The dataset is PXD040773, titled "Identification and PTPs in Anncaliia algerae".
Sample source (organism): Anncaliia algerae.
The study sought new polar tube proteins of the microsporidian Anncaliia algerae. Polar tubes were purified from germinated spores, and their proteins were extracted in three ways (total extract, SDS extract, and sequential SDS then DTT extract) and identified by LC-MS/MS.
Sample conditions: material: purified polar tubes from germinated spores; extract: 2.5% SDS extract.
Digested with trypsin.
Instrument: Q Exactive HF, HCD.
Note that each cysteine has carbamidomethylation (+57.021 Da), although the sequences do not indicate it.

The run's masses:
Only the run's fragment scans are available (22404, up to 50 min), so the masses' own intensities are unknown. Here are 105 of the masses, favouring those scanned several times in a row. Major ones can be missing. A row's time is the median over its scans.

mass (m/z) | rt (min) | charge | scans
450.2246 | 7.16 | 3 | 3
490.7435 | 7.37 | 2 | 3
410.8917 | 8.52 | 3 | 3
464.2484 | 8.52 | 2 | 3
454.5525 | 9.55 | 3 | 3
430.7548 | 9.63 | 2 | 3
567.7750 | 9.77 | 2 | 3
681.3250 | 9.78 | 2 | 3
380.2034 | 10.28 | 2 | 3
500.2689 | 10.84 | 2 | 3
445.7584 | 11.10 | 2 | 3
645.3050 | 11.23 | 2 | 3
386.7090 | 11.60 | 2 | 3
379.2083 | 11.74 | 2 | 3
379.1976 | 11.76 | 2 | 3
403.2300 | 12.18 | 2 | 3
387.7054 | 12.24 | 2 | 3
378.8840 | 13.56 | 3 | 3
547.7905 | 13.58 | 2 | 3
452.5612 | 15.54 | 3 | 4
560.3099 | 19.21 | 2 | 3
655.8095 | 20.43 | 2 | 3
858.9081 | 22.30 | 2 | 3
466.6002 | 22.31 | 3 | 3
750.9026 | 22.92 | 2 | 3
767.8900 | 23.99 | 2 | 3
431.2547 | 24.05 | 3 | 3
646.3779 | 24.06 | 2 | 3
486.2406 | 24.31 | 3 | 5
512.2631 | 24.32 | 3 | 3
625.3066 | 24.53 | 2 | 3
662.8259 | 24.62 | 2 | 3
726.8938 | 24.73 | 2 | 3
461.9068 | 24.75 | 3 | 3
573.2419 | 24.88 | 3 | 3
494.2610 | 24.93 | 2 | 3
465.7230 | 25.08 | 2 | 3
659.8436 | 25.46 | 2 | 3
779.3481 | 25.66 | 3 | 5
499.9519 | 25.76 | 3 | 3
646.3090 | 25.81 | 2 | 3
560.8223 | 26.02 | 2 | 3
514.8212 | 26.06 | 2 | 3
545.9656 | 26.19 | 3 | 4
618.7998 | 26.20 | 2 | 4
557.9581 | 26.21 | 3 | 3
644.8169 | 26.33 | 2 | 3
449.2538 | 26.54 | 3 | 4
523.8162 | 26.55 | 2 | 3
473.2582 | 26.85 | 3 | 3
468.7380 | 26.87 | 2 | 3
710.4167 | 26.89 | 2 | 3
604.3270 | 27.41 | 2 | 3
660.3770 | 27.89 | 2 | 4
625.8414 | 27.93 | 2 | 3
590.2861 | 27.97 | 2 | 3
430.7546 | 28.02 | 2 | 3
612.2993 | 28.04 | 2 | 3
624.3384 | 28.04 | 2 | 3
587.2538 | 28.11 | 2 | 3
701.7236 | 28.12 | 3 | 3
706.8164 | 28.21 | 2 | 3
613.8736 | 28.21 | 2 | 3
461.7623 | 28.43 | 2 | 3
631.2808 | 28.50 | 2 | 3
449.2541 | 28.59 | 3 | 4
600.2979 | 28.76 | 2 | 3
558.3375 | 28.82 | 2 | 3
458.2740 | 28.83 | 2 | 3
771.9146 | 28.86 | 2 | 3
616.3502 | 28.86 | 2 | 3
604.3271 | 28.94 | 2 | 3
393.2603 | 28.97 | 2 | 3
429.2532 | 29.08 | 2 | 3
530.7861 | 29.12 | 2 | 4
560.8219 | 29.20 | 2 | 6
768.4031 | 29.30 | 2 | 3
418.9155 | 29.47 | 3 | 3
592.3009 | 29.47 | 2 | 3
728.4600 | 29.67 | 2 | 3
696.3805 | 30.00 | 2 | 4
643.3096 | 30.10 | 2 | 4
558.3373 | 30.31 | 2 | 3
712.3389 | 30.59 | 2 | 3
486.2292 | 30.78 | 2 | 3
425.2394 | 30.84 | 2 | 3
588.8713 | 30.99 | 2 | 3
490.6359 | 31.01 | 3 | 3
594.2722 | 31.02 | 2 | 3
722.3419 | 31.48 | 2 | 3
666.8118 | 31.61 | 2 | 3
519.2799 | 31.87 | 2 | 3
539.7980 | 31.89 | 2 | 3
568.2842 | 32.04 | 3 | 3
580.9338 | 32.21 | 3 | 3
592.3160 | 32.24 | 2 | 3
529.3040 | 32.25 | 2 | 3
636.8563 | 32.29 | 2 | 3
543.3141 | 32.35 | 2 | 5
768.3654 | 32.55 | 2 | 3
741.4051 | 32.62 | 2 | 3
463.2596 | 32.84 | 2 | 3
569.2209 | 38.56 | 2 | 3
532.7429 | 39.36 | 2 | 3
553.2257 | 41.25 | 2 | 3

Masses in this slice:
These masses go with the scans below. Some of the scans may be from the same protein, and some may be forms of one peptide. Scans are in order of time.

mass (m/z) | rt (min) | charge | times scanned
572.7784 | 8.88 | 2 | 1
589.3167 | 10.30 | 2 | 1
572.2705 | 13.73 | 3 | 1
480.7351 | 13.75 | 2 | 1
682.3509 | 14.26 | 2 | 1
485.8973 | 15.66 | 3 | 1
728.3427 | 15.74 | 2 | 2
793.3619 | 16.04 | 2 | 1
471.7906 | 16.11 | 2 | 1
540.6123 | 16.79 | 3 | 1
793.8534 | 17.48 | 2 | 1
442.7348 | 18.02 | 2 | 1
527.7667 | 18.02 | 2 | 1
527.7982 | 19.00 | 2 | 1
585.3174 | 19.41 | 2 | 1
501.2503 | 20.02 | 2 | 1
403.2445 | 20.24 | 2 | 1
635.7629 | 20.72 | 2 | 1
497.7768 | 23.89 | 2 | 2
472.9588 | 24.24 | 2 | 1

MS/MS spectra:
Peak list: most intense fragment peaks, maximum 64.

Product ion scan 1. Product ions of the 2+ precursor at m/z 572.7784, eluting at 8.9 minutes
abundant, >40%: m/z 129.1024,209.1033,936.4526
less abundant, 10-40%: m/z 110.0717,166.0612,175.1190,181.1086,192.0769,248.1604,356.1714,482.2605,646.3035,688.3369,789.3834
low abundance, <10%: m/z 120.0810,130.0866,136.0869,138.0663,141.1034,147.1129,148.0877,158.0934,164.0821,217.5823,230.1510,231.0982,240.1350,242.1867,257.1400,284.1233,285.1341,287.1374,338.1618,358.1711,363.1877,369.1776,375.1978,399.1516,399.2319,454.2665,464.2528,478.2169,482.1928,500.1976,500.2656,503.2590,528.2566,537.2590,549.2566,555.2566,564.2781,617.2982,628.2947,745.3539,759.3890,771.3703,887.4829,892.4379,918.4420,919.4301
Annotated peaks:
  175.1190 y1 +R
  375.1978 y3 +AE
  503.2590 y4 +Q
  617.2982 y5 +N
  688.3369 y6 +A
  789.3834 y7 +T
  936.4526 y8 +F
  537.2590 y9^2+ +H
  209.1033 b2 +AH
  356.1714 b3 +F
  528.2566 b5 +TA
  158.0934 y1-NH3
  287.1374 y2-NH3
  358.1711 y3-NH3
  771.3703 y7-H2O
  918.4420 y8-H2O
  919.4301 y8-NH3
  338.1618 b3-H2O
  181.1086 a2
  257.1400 int(HF-CO)
  285.1341 int(HF)
  110.0717 imm. H
  120.0810 imm. F
What it could be:
#1 AHFTANQAER (0.99)
From: Ribosomal protein L24 (H312_03322, A0A059EX28)

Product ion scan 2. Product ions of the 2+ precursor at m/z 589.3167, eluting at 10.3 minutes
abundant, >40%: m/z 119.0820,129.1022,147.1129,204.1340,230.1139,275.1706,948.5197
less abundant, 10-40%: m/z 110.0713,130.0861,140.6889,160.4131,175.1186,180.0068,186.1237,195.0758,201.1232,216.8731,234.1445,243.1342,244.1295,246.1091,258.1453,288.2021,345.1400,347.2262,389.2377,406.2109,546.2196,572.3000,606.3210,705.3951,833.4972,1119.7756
Annotated peaks:
  147.1129 y1 +K
  204.1340 y2 +G
  275.1706 y3 +A
  406.2109 y4 +M
  606.3210 y6 +TV
  705.3951 y7 +V
  833.4972 y8 +K
  948.5197 y9 +D
  230.1139 b2 +TQ
  345.1400 b3 +D
  572.3000 b5 +KV
  129.1022 y1-H2O
  130.0861 y1-NH3
  186.1237 y2-H2O
  258.1453 y3-NH3
  201.1232 int(VT)
  244.1295 int(DK)
What it could be:
#1 TQDKVTVMAGK (0.99)
From: Ribosomal protein L24 (H312_03322, A0A059EX28)

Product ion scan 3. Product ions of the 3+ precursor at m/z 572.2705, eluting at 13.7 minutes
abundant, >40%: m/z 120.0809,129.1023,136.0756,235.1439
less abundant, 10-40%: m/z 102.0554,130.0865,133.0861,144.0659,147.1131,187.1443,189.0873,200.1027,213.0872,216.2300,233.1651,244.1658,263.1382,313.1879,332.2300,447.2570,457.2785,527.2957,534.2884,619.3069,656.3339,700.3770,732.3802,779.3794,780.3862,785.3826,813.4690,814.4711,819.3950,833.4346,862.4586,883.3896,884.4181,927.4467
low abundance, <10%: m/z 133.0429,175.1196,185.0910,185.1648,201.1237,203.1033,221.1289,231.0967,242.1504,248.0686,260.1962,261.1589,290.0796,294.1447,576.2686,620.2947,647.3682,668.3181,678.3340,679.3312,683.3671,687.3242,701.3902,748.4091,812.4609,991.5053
Annotated peaks:
  147.1131 y1 +K
  332.2300 y3 +GK
  447.2570 y4 +N[+0.9840]
  534.2884 y5 +S
  647.3682 y6 +L
  748.4091 y7 +T
  862.4586 y8 +N
  991.5053 y9 +E
  576.2686 y10^2+ +C
  263.1382 b2 +VY
  129.1023 y1-H2O
  130.0865 y1-NH3
  235.1439 a2
  102.0554 imm. E
  133.0429 imm. C(cam)
  136.0756 imm. Y
What it could be:
#1 VYVDSCENTLSN[+0.9840]GKK (0.99)
From: Ribosomal protein L24 (H312_03322, A0A059EX28)

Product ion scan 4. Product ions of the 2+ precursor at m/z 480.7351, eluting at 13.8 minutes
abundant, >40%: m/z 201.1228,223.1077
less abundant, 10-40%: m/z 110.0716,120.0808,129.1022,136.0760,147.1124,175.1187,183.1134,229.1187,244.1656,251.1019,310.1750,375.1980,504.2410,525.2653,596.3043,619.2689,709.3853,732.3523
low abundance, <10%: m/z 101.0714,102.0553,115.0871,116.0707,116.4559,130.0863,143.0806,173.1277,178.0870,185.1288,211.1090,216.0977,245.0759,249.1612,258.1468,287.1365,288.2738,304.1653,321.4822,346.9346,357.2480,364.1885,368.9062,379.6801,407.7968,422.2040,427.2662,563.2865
Annotated peaks:
  175.1187 y1 +R
  304.1653 y2 +E
  375.1980 y3 +A
  504.2410 y4 +E
  619.2689 y5 +D
  732.3523 y6 +L
  229.1187 b2 +EV
  287.1365 y2-NH3
  211.1090 b2-H2O
  102.0553 a1
  201.1228 a2
What it could be:
#1 EVLDEAER (0.99)
From: Uncharacterized protein (H312_00333, A0A059F525)

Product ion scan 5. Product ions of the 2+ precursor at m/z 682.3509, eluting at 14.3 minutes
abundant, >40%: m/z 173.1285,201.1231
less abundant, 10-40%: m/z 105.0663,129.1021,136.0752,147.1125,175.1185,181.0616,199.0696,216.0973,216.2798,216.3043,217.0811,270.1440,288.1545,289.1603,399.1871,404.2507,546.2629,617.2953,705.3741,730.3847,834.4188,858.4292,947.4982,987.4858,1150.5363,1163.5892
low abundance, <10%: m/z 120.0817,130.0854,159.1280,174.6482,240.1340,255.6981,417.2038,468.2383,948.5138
Annotated peaks:
  147.1125 y1 +K
  404.2507 y3 +KE
  705.3741 y6 +TAE
  834.4188 y7 +E
  947.4982 y8 +I
  1163.5892 y10 +SE
  201.1231 b2 +SL
  288.1545 b3 +S
  417.2038 b4 +E
  129.1021 y1-H2O
  130.0854 y1-NH3
  270.1440 b3-H2O
  399.1871 b4-H2O
  173.1285 a2
  199.0696 int(SE-H2O)
  217.0811 int(SE)
What it could be:
#1 SLSEIETAEKEK (0.99)
From: Uncharacterized protein (H312_00333, A0A059F525)

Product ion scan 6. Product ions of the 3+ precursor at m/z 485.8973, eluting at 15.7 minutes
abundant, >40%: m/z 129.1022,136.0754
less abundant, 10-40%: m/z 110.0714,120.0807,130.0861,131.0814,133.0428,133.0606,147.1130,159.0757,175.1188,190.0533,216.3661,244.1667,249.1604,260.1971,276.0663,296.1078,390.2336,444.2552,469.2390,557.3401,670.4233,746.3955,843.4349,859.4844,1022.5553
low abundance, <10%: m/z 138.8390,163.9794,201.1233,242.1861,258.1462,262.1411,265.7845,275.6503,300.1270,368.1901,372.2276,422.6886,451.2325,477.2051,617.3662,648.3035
Annotated peaks:
  147.1130 y1 +K
  262.1411 y2 +D
  390.2336 y3 +K
  617.3662 y5 +NI
  746.3955 y6 +E
  859.4844 y7 +I
  1022.5553 y8 +Y
  159.0757 b2 +AS
  129.1022 y1-H2O
  130.0861 y1-NH3
  372.2276 y3-H2O
  131.0814 a2
  133.0428 imm. C(cam)
  136.0754 imm. Y
What it could be:
#1 ASDCYIENIKDK (0.99)
From: Peptidase S59 domain-containing protein (H312_02970, A0A059EY34)

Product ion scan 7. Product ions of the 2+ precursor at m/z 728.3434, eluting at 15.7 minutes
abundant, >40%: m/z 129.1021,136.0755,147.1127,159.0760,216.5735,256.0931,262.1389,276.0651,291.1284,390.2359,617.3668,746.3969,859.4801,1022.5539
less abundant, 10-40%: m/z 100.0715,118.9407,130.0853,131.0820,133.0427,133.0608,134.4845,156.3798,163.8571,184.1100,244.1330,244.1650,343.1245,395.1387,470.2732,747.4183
The same neutral mass as scan 6, at another charge and at about the same time. Recurring here: scan 6's b2, y1, y2, y3, y5, y6, y7 and y8.
Annotated peaks:
  147.1127 y1 +K
  262.1389 y2 +D
  390.2359 y3 +K
  617.3668 y5 +NI
  746.3969 y6 +E
  859.4801 y7 +I
  1022.5539 y8 +Y
  159.0760 b2 +AS
  129.1021 y1-H2O
  130.0853 y1-NH3
  244.1330 y2-H2O
  256.0931 b3-H2O
  131.0820 a2
  276.0651 int(DC)
  133.0427 imm. C(cam)
  136.0755 imm. Y
What it could be:
#1 ASDCYIENIKDK (0.99)
From: Peptidase S59 domain-containing protein (H312_02970, A0A059EY34)

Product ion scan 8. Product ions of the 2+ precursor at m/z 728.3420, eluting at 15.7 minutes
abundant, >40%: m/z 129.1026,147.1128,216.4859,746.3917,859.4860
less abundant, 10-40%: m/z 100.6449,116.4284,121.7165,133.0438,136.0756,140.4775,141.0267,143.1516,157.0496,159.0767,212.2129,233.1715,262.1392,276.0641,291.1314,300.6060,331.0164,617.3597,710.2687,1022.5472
Same neutral mass as scan 6, at another charge and at about the same time. Recurring here: that scan's b2, y1, y2, y5, y6, y7 and y8.
Annotated peaks:
  147.1128 y1 +K
  262.1392 y2 +D
  617.3597 y5 +NIK
  746.3917 y6 +E
  859.4860 y7 +I
  1022.5472 y8 +Y
  159.0767 b2 +AS
  710.2687 b6
  129.1026 y1-H2O
  276.0641 int(DC)
  133.0438 imm. C(cam)
  136.0756 imm. Y
What it could be:
#1 ASDCYIENIKDK (0.99)
From: Peptidase S59 domain-containing protein (H312_02970, A0A059EY34)

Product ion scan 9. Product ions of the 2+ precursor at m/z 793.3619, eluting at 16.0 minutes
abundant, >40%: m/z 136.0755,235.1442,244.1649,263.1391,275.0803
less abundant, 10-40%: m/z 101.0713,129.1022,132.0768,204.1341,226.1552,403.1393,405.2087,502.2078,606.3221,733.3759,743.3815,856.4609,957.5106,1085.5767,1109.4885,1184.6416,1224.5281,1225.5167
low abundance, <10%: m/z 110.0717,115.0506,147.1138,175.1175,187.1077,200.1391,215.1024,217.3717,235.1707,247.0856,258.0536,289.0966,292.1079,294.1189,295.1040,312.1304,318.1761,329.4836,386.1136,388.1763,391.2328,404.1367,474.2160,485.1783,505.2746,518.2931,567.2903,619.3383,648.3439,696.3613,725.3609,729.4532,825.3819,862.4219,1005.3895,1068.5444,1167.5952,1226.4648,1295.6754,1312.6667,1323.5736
Compared with scan 3, the neutral mass is about 129.08 Da lighter. Recurring here: that scan's b2 and y1. Moved by the same mass: scan 3's y4 to 318.1761 (y3 here), y5 to 405.2087 (y4 here), y6 to 518.2931 (y5 here), y7 to 619.3383 (y6 here), y8 to 733.3759 (y7 here).
Annotated peaks:
  147.1138 y1 +K
  204.1341 y2 +G
  318.1761 y3 +N
  405.2087 y4 +S
  518.2931 y5 +L
  619.3383 y6 +T
  733.3759 y7 +N
  862.4219 y8 +E
  1109.4885 y10 +SC
  1224.5281 y11 +D
  1323.5736 y12 +V
  263.1391 b2 +VY
  129.1022 y1-H2O
  187.1077 y2-NH3
  388.1763 y4-NH3
  235.1442 a2
  215.1024 int(VD)
  136.0755 imm. Y
What it could be:
#1 VYVDSCENTLSNGK (0.99)
From: Ribosomal protein L24 (H312_03322, A0A059EX28)

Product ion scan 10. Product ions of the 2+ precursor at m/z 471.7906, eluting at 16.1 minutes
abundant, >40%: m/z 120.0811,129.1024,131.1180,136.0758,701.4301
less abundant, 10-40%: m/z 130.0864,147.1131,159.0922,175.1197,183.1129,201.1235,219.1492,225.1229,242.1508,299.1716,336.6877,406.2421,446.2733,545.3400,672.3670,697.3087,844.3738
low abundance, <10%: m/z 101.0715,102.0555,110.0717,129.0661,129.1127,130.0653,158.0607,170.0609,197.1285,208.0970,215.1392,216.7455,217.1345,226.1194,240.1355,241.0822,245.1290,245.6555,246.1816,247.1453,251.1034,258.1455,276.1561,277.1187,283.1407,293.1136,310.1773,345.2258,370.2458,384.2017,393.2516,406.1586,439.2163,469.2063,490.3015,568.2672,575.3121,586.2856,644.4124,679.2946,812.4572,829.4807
Annotated peaks:
  175.1197 y1 +R
  345.2258 y3 +AV
  446.2733 y4 +T
  545.3400 y5 +V
  644.4124 y6 +V
  701.4301 y7 +G
  829.4807 y8 +Q
  242.1508 b2 +LQ
  299.1716 b3 +G
  812.4572 y8-NH3
  406.2421 y8-H2O^2+
  225.1229 b2-NH3
  101.0715 imm. Q
  129.1127 imm. R
What it could be:
#1 LQGVVTAVR (0.99)
From: Ribosomal protein L24 (H312_03322, A0A059EX28)

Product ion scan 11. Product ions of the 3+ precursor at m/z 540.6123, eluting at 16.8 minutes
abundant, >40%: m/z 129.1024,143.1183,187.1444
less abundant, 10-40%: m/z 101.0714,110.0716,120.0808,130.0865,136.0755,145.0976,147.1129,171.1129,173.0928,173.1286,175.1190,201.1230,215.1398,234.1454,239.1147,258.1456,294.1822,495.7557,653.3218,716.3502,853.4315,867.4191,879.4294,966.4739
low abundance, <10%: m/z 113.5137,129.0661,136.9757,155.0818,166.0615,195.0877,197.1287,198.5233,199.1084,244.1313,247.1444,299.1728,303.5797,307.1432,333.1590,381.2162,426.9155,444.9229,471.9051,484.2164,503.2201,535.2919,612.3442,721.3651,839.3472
Annotated peaks:
  147.1129 y1 +K
  234.1454 y2 +S
  381.2162 y3 +F
  653.3218 y6 +GTN
  495.7557 y9^2+ +HSL
  171.1129 b2 +GI
  299.1728 b3 +Q
  853.4315 b9
  129.1024 y1-H2O
  130.0865 y1-NH3
  716.3502 y14-NH3^2+
  143.1183 a2
  244.1313 int(AAT)
  258.1456 int(SLG)
  101.0714 imm. Q
  110.0716 imm. H
  120.0808 imm. F
What it could be:
#1 GIQAATSHSLGTNFSK as its M+1 isotope (0.99)
From: proline--tRNA ligase (H312_00167, A0A059F678)

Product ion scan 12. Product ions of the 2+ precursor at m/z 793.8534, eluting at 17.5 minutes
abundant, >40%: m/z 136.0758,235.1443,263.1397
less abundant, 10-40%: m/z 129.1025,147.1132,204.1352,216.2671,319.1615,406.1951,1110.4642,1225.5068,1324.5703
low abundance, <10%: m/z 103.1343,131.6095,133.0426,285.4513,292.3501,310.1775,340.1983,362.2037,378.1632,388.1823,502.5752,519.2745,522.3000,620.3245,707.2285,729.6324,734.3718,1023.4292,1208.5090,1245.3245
Against scan 9, the neutral mass is about 0.98 Da heavier. Recurring here: that scan's b2, y1 and y2. Shifted by that mass: that scan's y3 to 319.1615, y4 to 406.1951, y5 to 519.2745, y6 to 620.3245, y7 to 734.3718.
Annotated peaks:
  147.1132 y1 +K
  204.1352 y2 +G
  319.1615 y3 +N[+0.9840]
  406.1951 y4 +S
  519.2745 y5 +L
  620.3245 y6 +T
  734.3718 y7 +N
  1023.4292 y9 +CE
  1110.4642 y10 +S
  1225.5068 y11 +D
  1324.5703 y12 +V
  263.1397 b2 +VY
  362.2037 b3 +V
  129.1025 y1-H2O
  388.1823 y4-H2O
  235.1443 a2
  378.1632 int(YVD)
  133.0426 imm. C(cam)
  136.0758 imm. Y
What it could be:
#1 VYVDSCENTLSN[+0.9840]GK (0.99)
From: Ribosomal protein L24 (H312_03322, A0A059EX28)

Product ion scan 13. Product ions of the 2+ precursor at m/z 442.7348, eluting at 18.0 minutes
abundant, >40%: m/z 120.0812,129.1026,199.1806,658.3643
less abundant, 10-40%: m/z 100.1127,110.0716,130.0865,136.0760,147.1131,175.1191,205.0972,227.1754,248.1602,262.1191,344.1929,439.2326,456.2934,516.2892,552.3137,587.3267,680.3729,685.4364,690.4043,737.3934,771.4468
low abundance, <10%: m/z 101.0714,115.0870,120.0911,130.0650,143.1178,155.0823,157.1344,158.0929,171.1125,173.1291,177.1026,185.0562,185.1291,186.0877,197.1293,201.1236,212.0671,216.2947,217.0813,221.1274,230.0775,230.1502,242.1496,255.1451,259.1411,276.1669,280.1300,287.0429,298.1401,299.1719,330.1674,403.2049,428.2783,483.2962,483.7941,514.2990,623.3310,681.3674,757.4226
Annotated peaks:
  175.1191 y1 +R
  276.1669 y2 +T
  439.2326 y3 +Y
  552.3137 y4 +L
  680.3729 y6 +GA
  737.3934 y7 +G
  205.0972 b2 +FG
  262.1191 b3 +G
  158.0929 y1-NH3
  259.1411 y2-NH3
  177.1026 a2
  186.0877 int(GGA)
  242.1496 int(GAL)
  299.1719 int(GGAL)
  120.0812 imm. F
  136.0760 imm. Y
What it could be:
#1 FGGALYTR (0.99)
From: proline--tRNA ligase (H312_00167, A0A059F678)

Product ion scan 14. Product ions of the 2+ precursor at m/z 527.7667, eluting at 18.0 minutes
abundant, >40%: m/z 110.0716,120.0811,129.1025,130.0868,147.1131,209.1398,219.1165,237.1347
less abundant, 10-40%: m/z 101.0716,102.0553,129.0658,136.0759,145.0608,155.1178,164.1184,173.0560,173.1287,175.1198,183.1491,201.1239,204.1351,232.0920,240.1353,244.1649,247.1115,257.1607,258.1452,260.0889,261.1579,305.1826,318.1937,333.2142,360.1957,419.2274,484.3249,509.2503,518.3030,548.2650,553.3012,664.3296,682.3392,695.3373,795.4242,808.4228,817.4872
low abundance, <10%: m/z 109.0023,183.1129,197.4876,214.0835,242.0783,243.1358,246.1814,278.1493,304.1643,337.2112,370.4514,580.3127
Annotated peaks:
  147.1131 y1 +K
  204.1351 y2 +G
  305.1826 y3 +T
  419.2274 y4 +N
  548.2650 y5 +E
  695.3373 y6 +F
  808.4228 y7 +L
  247.1115 b2 +M[+15.9949]V
  360.1957 b3 +L
  129.1025 y1-H2O
  130.0868 y1-NH3
  183.1129 b2-CH4SO
  219.1165 a2
  102.0553 imm. E
  120.0811 imm. F
What it could be:
#1 M[+15.9949]VLFENTGK (0.99)
From: Uncharacterized protein (H312_00333, A0A059F525)

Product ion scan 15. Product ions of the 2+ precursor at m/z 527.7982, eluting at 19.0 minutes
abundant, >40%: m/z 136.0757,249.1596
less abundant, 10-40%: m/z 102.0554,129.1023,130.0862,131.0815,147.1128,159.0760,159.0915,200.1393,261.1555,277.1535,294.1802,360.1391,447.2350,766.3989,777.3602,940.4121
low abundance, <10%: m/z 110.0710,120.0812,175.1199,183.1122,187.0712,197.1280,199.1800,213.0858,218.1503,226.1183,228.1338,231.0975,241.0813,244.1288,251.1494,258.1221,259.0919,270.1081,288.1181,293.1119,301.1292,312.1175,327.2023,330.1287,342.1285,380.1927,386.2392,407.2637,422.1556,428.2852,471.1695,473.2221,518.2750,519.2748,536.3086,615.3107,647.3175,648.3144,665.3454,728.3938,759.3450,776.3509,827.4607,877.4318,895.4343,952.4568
Annotated peaks:
  147.1128 y1 +K
  218.1503 y2 +A
  386.2392 y4 +PA
  615.3107 y6 +DN
  728.3938 y7 +I
  827.4607 y8 +V
  228.1338 b2 +NL
  327.2023 b3 +V
  129.1023 y1-H2O
  130.0862 y1-NH3
  200.1393 a2
What it could be:
#1 NLVIDNPAAK (0.99)
From: Uncharacterized protein (H312_00333, A0A059F525)

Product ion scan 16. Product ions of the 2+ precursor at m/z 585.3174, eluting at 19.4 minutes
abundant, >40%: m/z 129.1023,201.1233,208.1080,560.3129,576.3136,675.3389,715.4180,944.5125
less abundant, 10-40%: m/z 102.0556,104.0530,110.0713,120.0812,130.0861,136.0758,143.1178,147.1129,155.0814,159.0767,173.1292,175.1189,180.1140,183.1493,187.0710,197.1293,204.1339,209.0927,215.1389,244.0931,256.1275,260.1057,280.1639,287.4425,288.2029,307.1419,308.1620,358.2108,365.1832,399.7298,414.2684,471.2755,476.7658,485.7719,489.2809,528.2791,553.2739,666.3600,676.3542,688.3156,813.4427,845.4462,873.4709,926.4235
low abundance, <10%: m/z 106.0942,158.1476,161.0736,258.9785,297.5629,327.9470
Annotated peaks:
  175.1189 y1 +R
  288.2029 y2 +L
  489.2809 y4 +SN
  560.3129 y5 +A
  675.3389 y6 +D
  845.4462 y8 +GI
  944.5125 y9 +V
  208.1080 b2-H2O
  209.0927 b2-NH3
  308.1620 b3-NH3
  365.1832 b4-NH3
  576.3136 prec-H2O^2+
What it could be:
#1 QPVGIDASNLR (0.99)
From: Ribosomal protein L24 (H312_03322, A0A059EX28)

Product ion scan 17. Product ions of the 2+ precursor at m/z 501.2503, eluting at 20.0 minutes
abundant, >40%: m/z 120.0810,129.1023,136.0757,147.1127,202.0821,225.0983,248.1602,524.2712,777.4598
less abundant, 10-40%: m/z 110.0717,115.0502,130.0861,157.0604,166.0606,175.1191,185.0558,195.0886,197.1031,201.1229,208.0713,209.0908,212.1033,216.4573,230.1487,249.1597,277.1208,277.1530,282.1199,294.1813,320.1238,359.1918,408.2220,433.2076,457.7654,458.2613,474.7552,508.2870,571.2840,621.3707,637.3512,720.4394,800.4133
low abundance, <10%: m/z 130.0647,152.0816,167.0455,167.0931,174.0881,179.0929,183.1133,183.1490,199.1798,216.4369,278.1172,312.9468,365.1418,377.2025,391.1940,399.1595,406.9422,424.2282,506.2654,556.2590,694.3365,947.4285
Annotated peaks:
  147.1127 y1 +K
  248.1602 y2 +T
  377.2025 y3 +E
  524.2712 y4 +F
  637.3512 y5 +I
  800.4133 y6 +Y
  202.0821 b2 +SN
  365.1418 b3 +Y
  129.1023 y1-H2O
  130.0861 y1-NH3
  230.1487 y2-H2O
  359.1918 y3-H2O
  506.2654 y4-H2O
  185.0558 b2-NH3
  174.0881 a2
  391.1940 int(NYI)
  120.0810 imm. F
  136.0757 imm. Y
What it could be:
#1 SNYIFETK (0.99)
From: ABC transporter domain-containing protein (H312_03340, A0A059EWG5)

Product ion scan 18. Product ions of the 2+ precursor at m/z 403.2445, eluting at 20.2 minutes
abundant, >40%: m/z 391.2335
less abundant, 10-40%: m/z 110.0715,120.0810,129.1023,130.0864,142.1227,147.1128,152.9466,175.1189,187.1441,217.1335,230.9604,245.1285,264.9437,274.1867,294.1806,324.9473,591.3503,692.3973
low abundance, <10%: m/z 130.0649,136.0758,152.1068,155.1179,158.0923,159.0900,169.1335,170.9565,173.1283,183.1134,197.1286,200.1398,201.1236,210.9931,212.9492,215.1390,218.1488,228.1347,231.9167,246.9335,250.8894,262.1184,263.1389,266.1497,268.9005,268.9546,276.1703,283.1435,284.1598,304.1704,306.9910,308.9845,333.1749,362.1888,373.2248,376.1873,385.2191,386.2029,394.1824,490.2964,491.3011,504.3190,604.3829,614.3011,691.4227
Annotated peaks:
  147.1128 y1 +K
  294.1806 y2 +F
  391.2335 y3 +P
  504.3190 y4 +I
  591.3503 y5 +S
  692.3973 y6 +T
  215.1390 b2 +IT
  129.1023 y1-H2O
  130.0864 y1-NH3
  276.1703 y2-H2O
  373.2248 y3-H2O
  197.1286 b2-H2O
  284.1598 b3-H2O
  187.1441 a2
  173.1283 int(SI-CO)
  183.1134 int(SI-H2O)
  201.1236 int(SI)
  217.1335 int(PF-CO)
  245.1285 int(PF)
  120.0810 imm. F
What it could be:
#1 ITSIPFK (0.95)
From: Uncharacterized protein (H312_00333, A0A059F525)

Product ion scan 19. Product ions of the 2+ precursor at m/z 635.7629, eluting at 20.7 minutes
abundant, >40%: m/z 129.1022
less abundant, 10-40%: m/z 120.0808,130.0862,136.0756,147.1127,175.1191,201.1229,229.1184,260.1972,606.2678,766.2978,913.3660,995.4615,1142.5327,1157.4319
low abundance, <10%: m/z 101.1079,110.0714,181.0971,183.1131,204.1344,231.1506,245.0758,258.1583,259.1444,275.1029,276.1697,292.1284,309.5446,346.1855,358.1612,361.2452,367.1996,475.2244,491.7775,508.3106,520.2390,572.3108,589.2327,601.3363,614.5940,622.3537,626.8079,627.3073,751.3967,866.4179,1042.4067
Annotated peaks:
  175.1191 y1 +R
  346.1855 y3 +NG
  475.2244 y4 +E
  606.2678 y5 +M
  766.2978 y6 +C
  913.3660 y7 +F
  1042.4067 y8 +E
  1157.4319 y9 +D
  229.1184 b2 +ID
  358.1612 b3 +E
  201.1229 a2
  120.0808 imm. F
What it could be:
#1 IDEFCMENGR (0.99)
From: Ribosomal protein L24 (H312_03322, A0A059EX28)

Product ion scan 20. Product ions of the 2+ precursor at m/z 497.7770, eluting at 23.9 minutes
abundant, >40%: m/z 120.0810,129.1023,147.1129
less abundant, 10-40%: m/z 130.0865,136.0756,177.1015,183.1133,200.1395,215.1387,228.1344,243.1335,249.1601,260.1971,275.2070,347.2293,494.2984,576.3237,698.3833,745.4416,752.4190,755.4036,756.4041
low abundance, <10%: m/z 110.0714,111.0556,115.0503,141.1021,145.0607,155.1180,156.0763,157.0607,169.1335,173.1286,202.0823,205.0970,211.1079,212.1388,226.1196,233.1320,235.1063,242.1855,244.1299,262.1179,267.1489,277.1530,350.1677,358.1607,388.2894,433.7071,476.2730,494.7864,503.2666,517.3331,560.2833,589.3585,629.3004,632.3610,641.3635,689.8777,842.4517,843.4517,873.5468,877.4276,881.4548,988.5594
Annotated peaks:
  147.1129 y1 +K
  260.1971 y2 +I
  347.2293 y3 +S
  476.2730 y4 +E
  589.3585 y5 +L
  752.4190 y6 +Y
  881.4548 y7 +E
  243.1335 b2 +IE
  129.1023 y1-H2O
  130.0865 y1-NH3
  242.1855 y2-H2O
  215.1387 a2
  136.0756 imm. Y
What it could be:
#1 IEYLESIK (0.95)
From: Peptidase S59 domain-containing protein (H312_02970, A0A059EY34)

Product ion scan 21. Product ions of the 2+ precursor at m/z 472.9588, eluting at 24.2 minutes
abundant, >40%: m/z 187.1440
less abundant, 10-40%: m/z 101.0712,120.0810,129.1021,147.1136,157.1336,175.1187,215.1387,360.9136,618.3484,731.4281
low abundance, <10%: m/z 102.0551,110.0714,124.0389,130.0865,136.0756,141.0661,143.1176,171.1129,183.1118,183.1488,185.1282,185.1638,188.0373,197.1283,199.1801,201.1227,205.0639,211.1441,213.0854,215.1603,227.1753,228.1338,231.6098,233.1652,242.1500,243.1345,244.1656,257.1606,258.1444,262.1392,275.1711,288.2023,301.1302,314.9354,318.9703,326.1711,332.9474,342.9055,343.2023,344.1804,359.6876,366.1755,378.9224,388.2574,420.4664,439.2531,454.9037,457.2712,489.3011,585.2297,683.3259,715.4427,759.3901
Annotated peaks: no assignments
What it could be: unassigned

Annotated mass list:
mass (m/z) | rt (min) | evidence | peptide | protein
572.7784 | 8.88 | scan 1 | AHFTANQAER | Ribosomal protein L24 (A0A059EX28)
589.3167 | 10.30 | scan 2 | TQDKVTVMAGK | Ribosomal protein L24 (A0A059EX28)
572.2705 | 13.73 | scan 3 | VYVDSCENTLSN[+0.9840]GKK | Ribosomal protein L24 (A0A059EX28)
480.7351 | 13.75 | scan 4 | EVLDEAER | Uncharacterized protein (A0A059F525)
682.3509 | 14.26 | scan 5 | SLSEIETAEKEK | Uncharacterized protein (A0A059F525)
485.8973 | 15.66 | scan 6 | ASDCYIENIKDK | Peptidase S59 domain-containing protein (A0A059EY34)
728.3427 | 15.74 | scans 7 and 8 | ASDCYIENIKDK | Peptidase S59 domain-containing protein (A0A059EY34)
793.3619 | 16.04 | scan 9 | VYVDSCENTLSNGK | Ribosomal protein L24 (A0A059EX28)
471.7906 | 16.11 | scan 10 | LQGVVTAVR | Ribosomal protein L24 (A0A059EX28)
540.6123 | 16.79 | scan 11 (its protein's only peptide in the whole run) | GIQAATSHSLGTNFSK as its M+1 isotope | proline--tRNA ligase (A0A059F678) (rests on one peptide)
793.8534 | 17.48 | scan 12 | VYVDSCENTLSN[+0.9840]GK | Ribosomal protein L24 (A0A059EX28)
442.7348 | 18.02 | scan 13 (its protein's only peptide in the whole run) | FGGALYTR | proline--tRNA ligase (A0A059F678) (rests on one peptide)
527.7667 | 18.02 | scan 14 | M[+15.9949]VLFENTGK | Uncharacterized protein (A0A059F525)
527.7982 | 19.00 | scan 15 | NLVIDNPAAK | Uncharacterized protein (A0A059F525)
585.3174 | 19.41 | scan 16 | QPVGIDASNLR | Ribosomal protein L24 (A0A059EX28)
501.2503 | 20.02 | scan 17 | SNYIFETK | ABC transporter domain-containing protein (A0A059EWG5)
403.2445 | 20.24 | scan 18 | ITSIPFK | Uncharacterized protein (A0A059F525)
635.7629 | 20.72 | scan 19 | IDEFCMENGR | Ribosomal protein L24 (A0A059EX28)
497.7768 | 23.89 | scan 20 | IEYLESIK | Peptidase S59 domain-containing protein (A0A059EY34)
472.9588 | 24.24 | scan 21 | unknown | -

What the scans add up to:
- Scans 1, 2, 3, 9, 10, 12, 16 and 19: 7 peptides of Ribosomal protein L24 (H312_03322, A0A059EX28). These scans cover residues 17-26, 51-61, 65-73 and 79-114 of its 133 residues.
- Scans 4, 5, 14, 15 and 18: 5 peptides of Uncharacterized protein (H312_00333, A0A059F525). These scans cover residues 65-74, 245-256, 264-270, 341-349 and 362-369 of its 478 residues.
- Scans 6, 7, 8 and 20: 2 peptides of Peptidase S59 domain-containing protein (H312_02970, A0A059EY34). These scans cover residues 537-556 of its 623 residues.
- Scans 11 and 13: 2 peptides of proline--tRNA ligase (H312_00167, A0A059F678). These scans cover residues 213-220 and 232-247 of its 504 residues.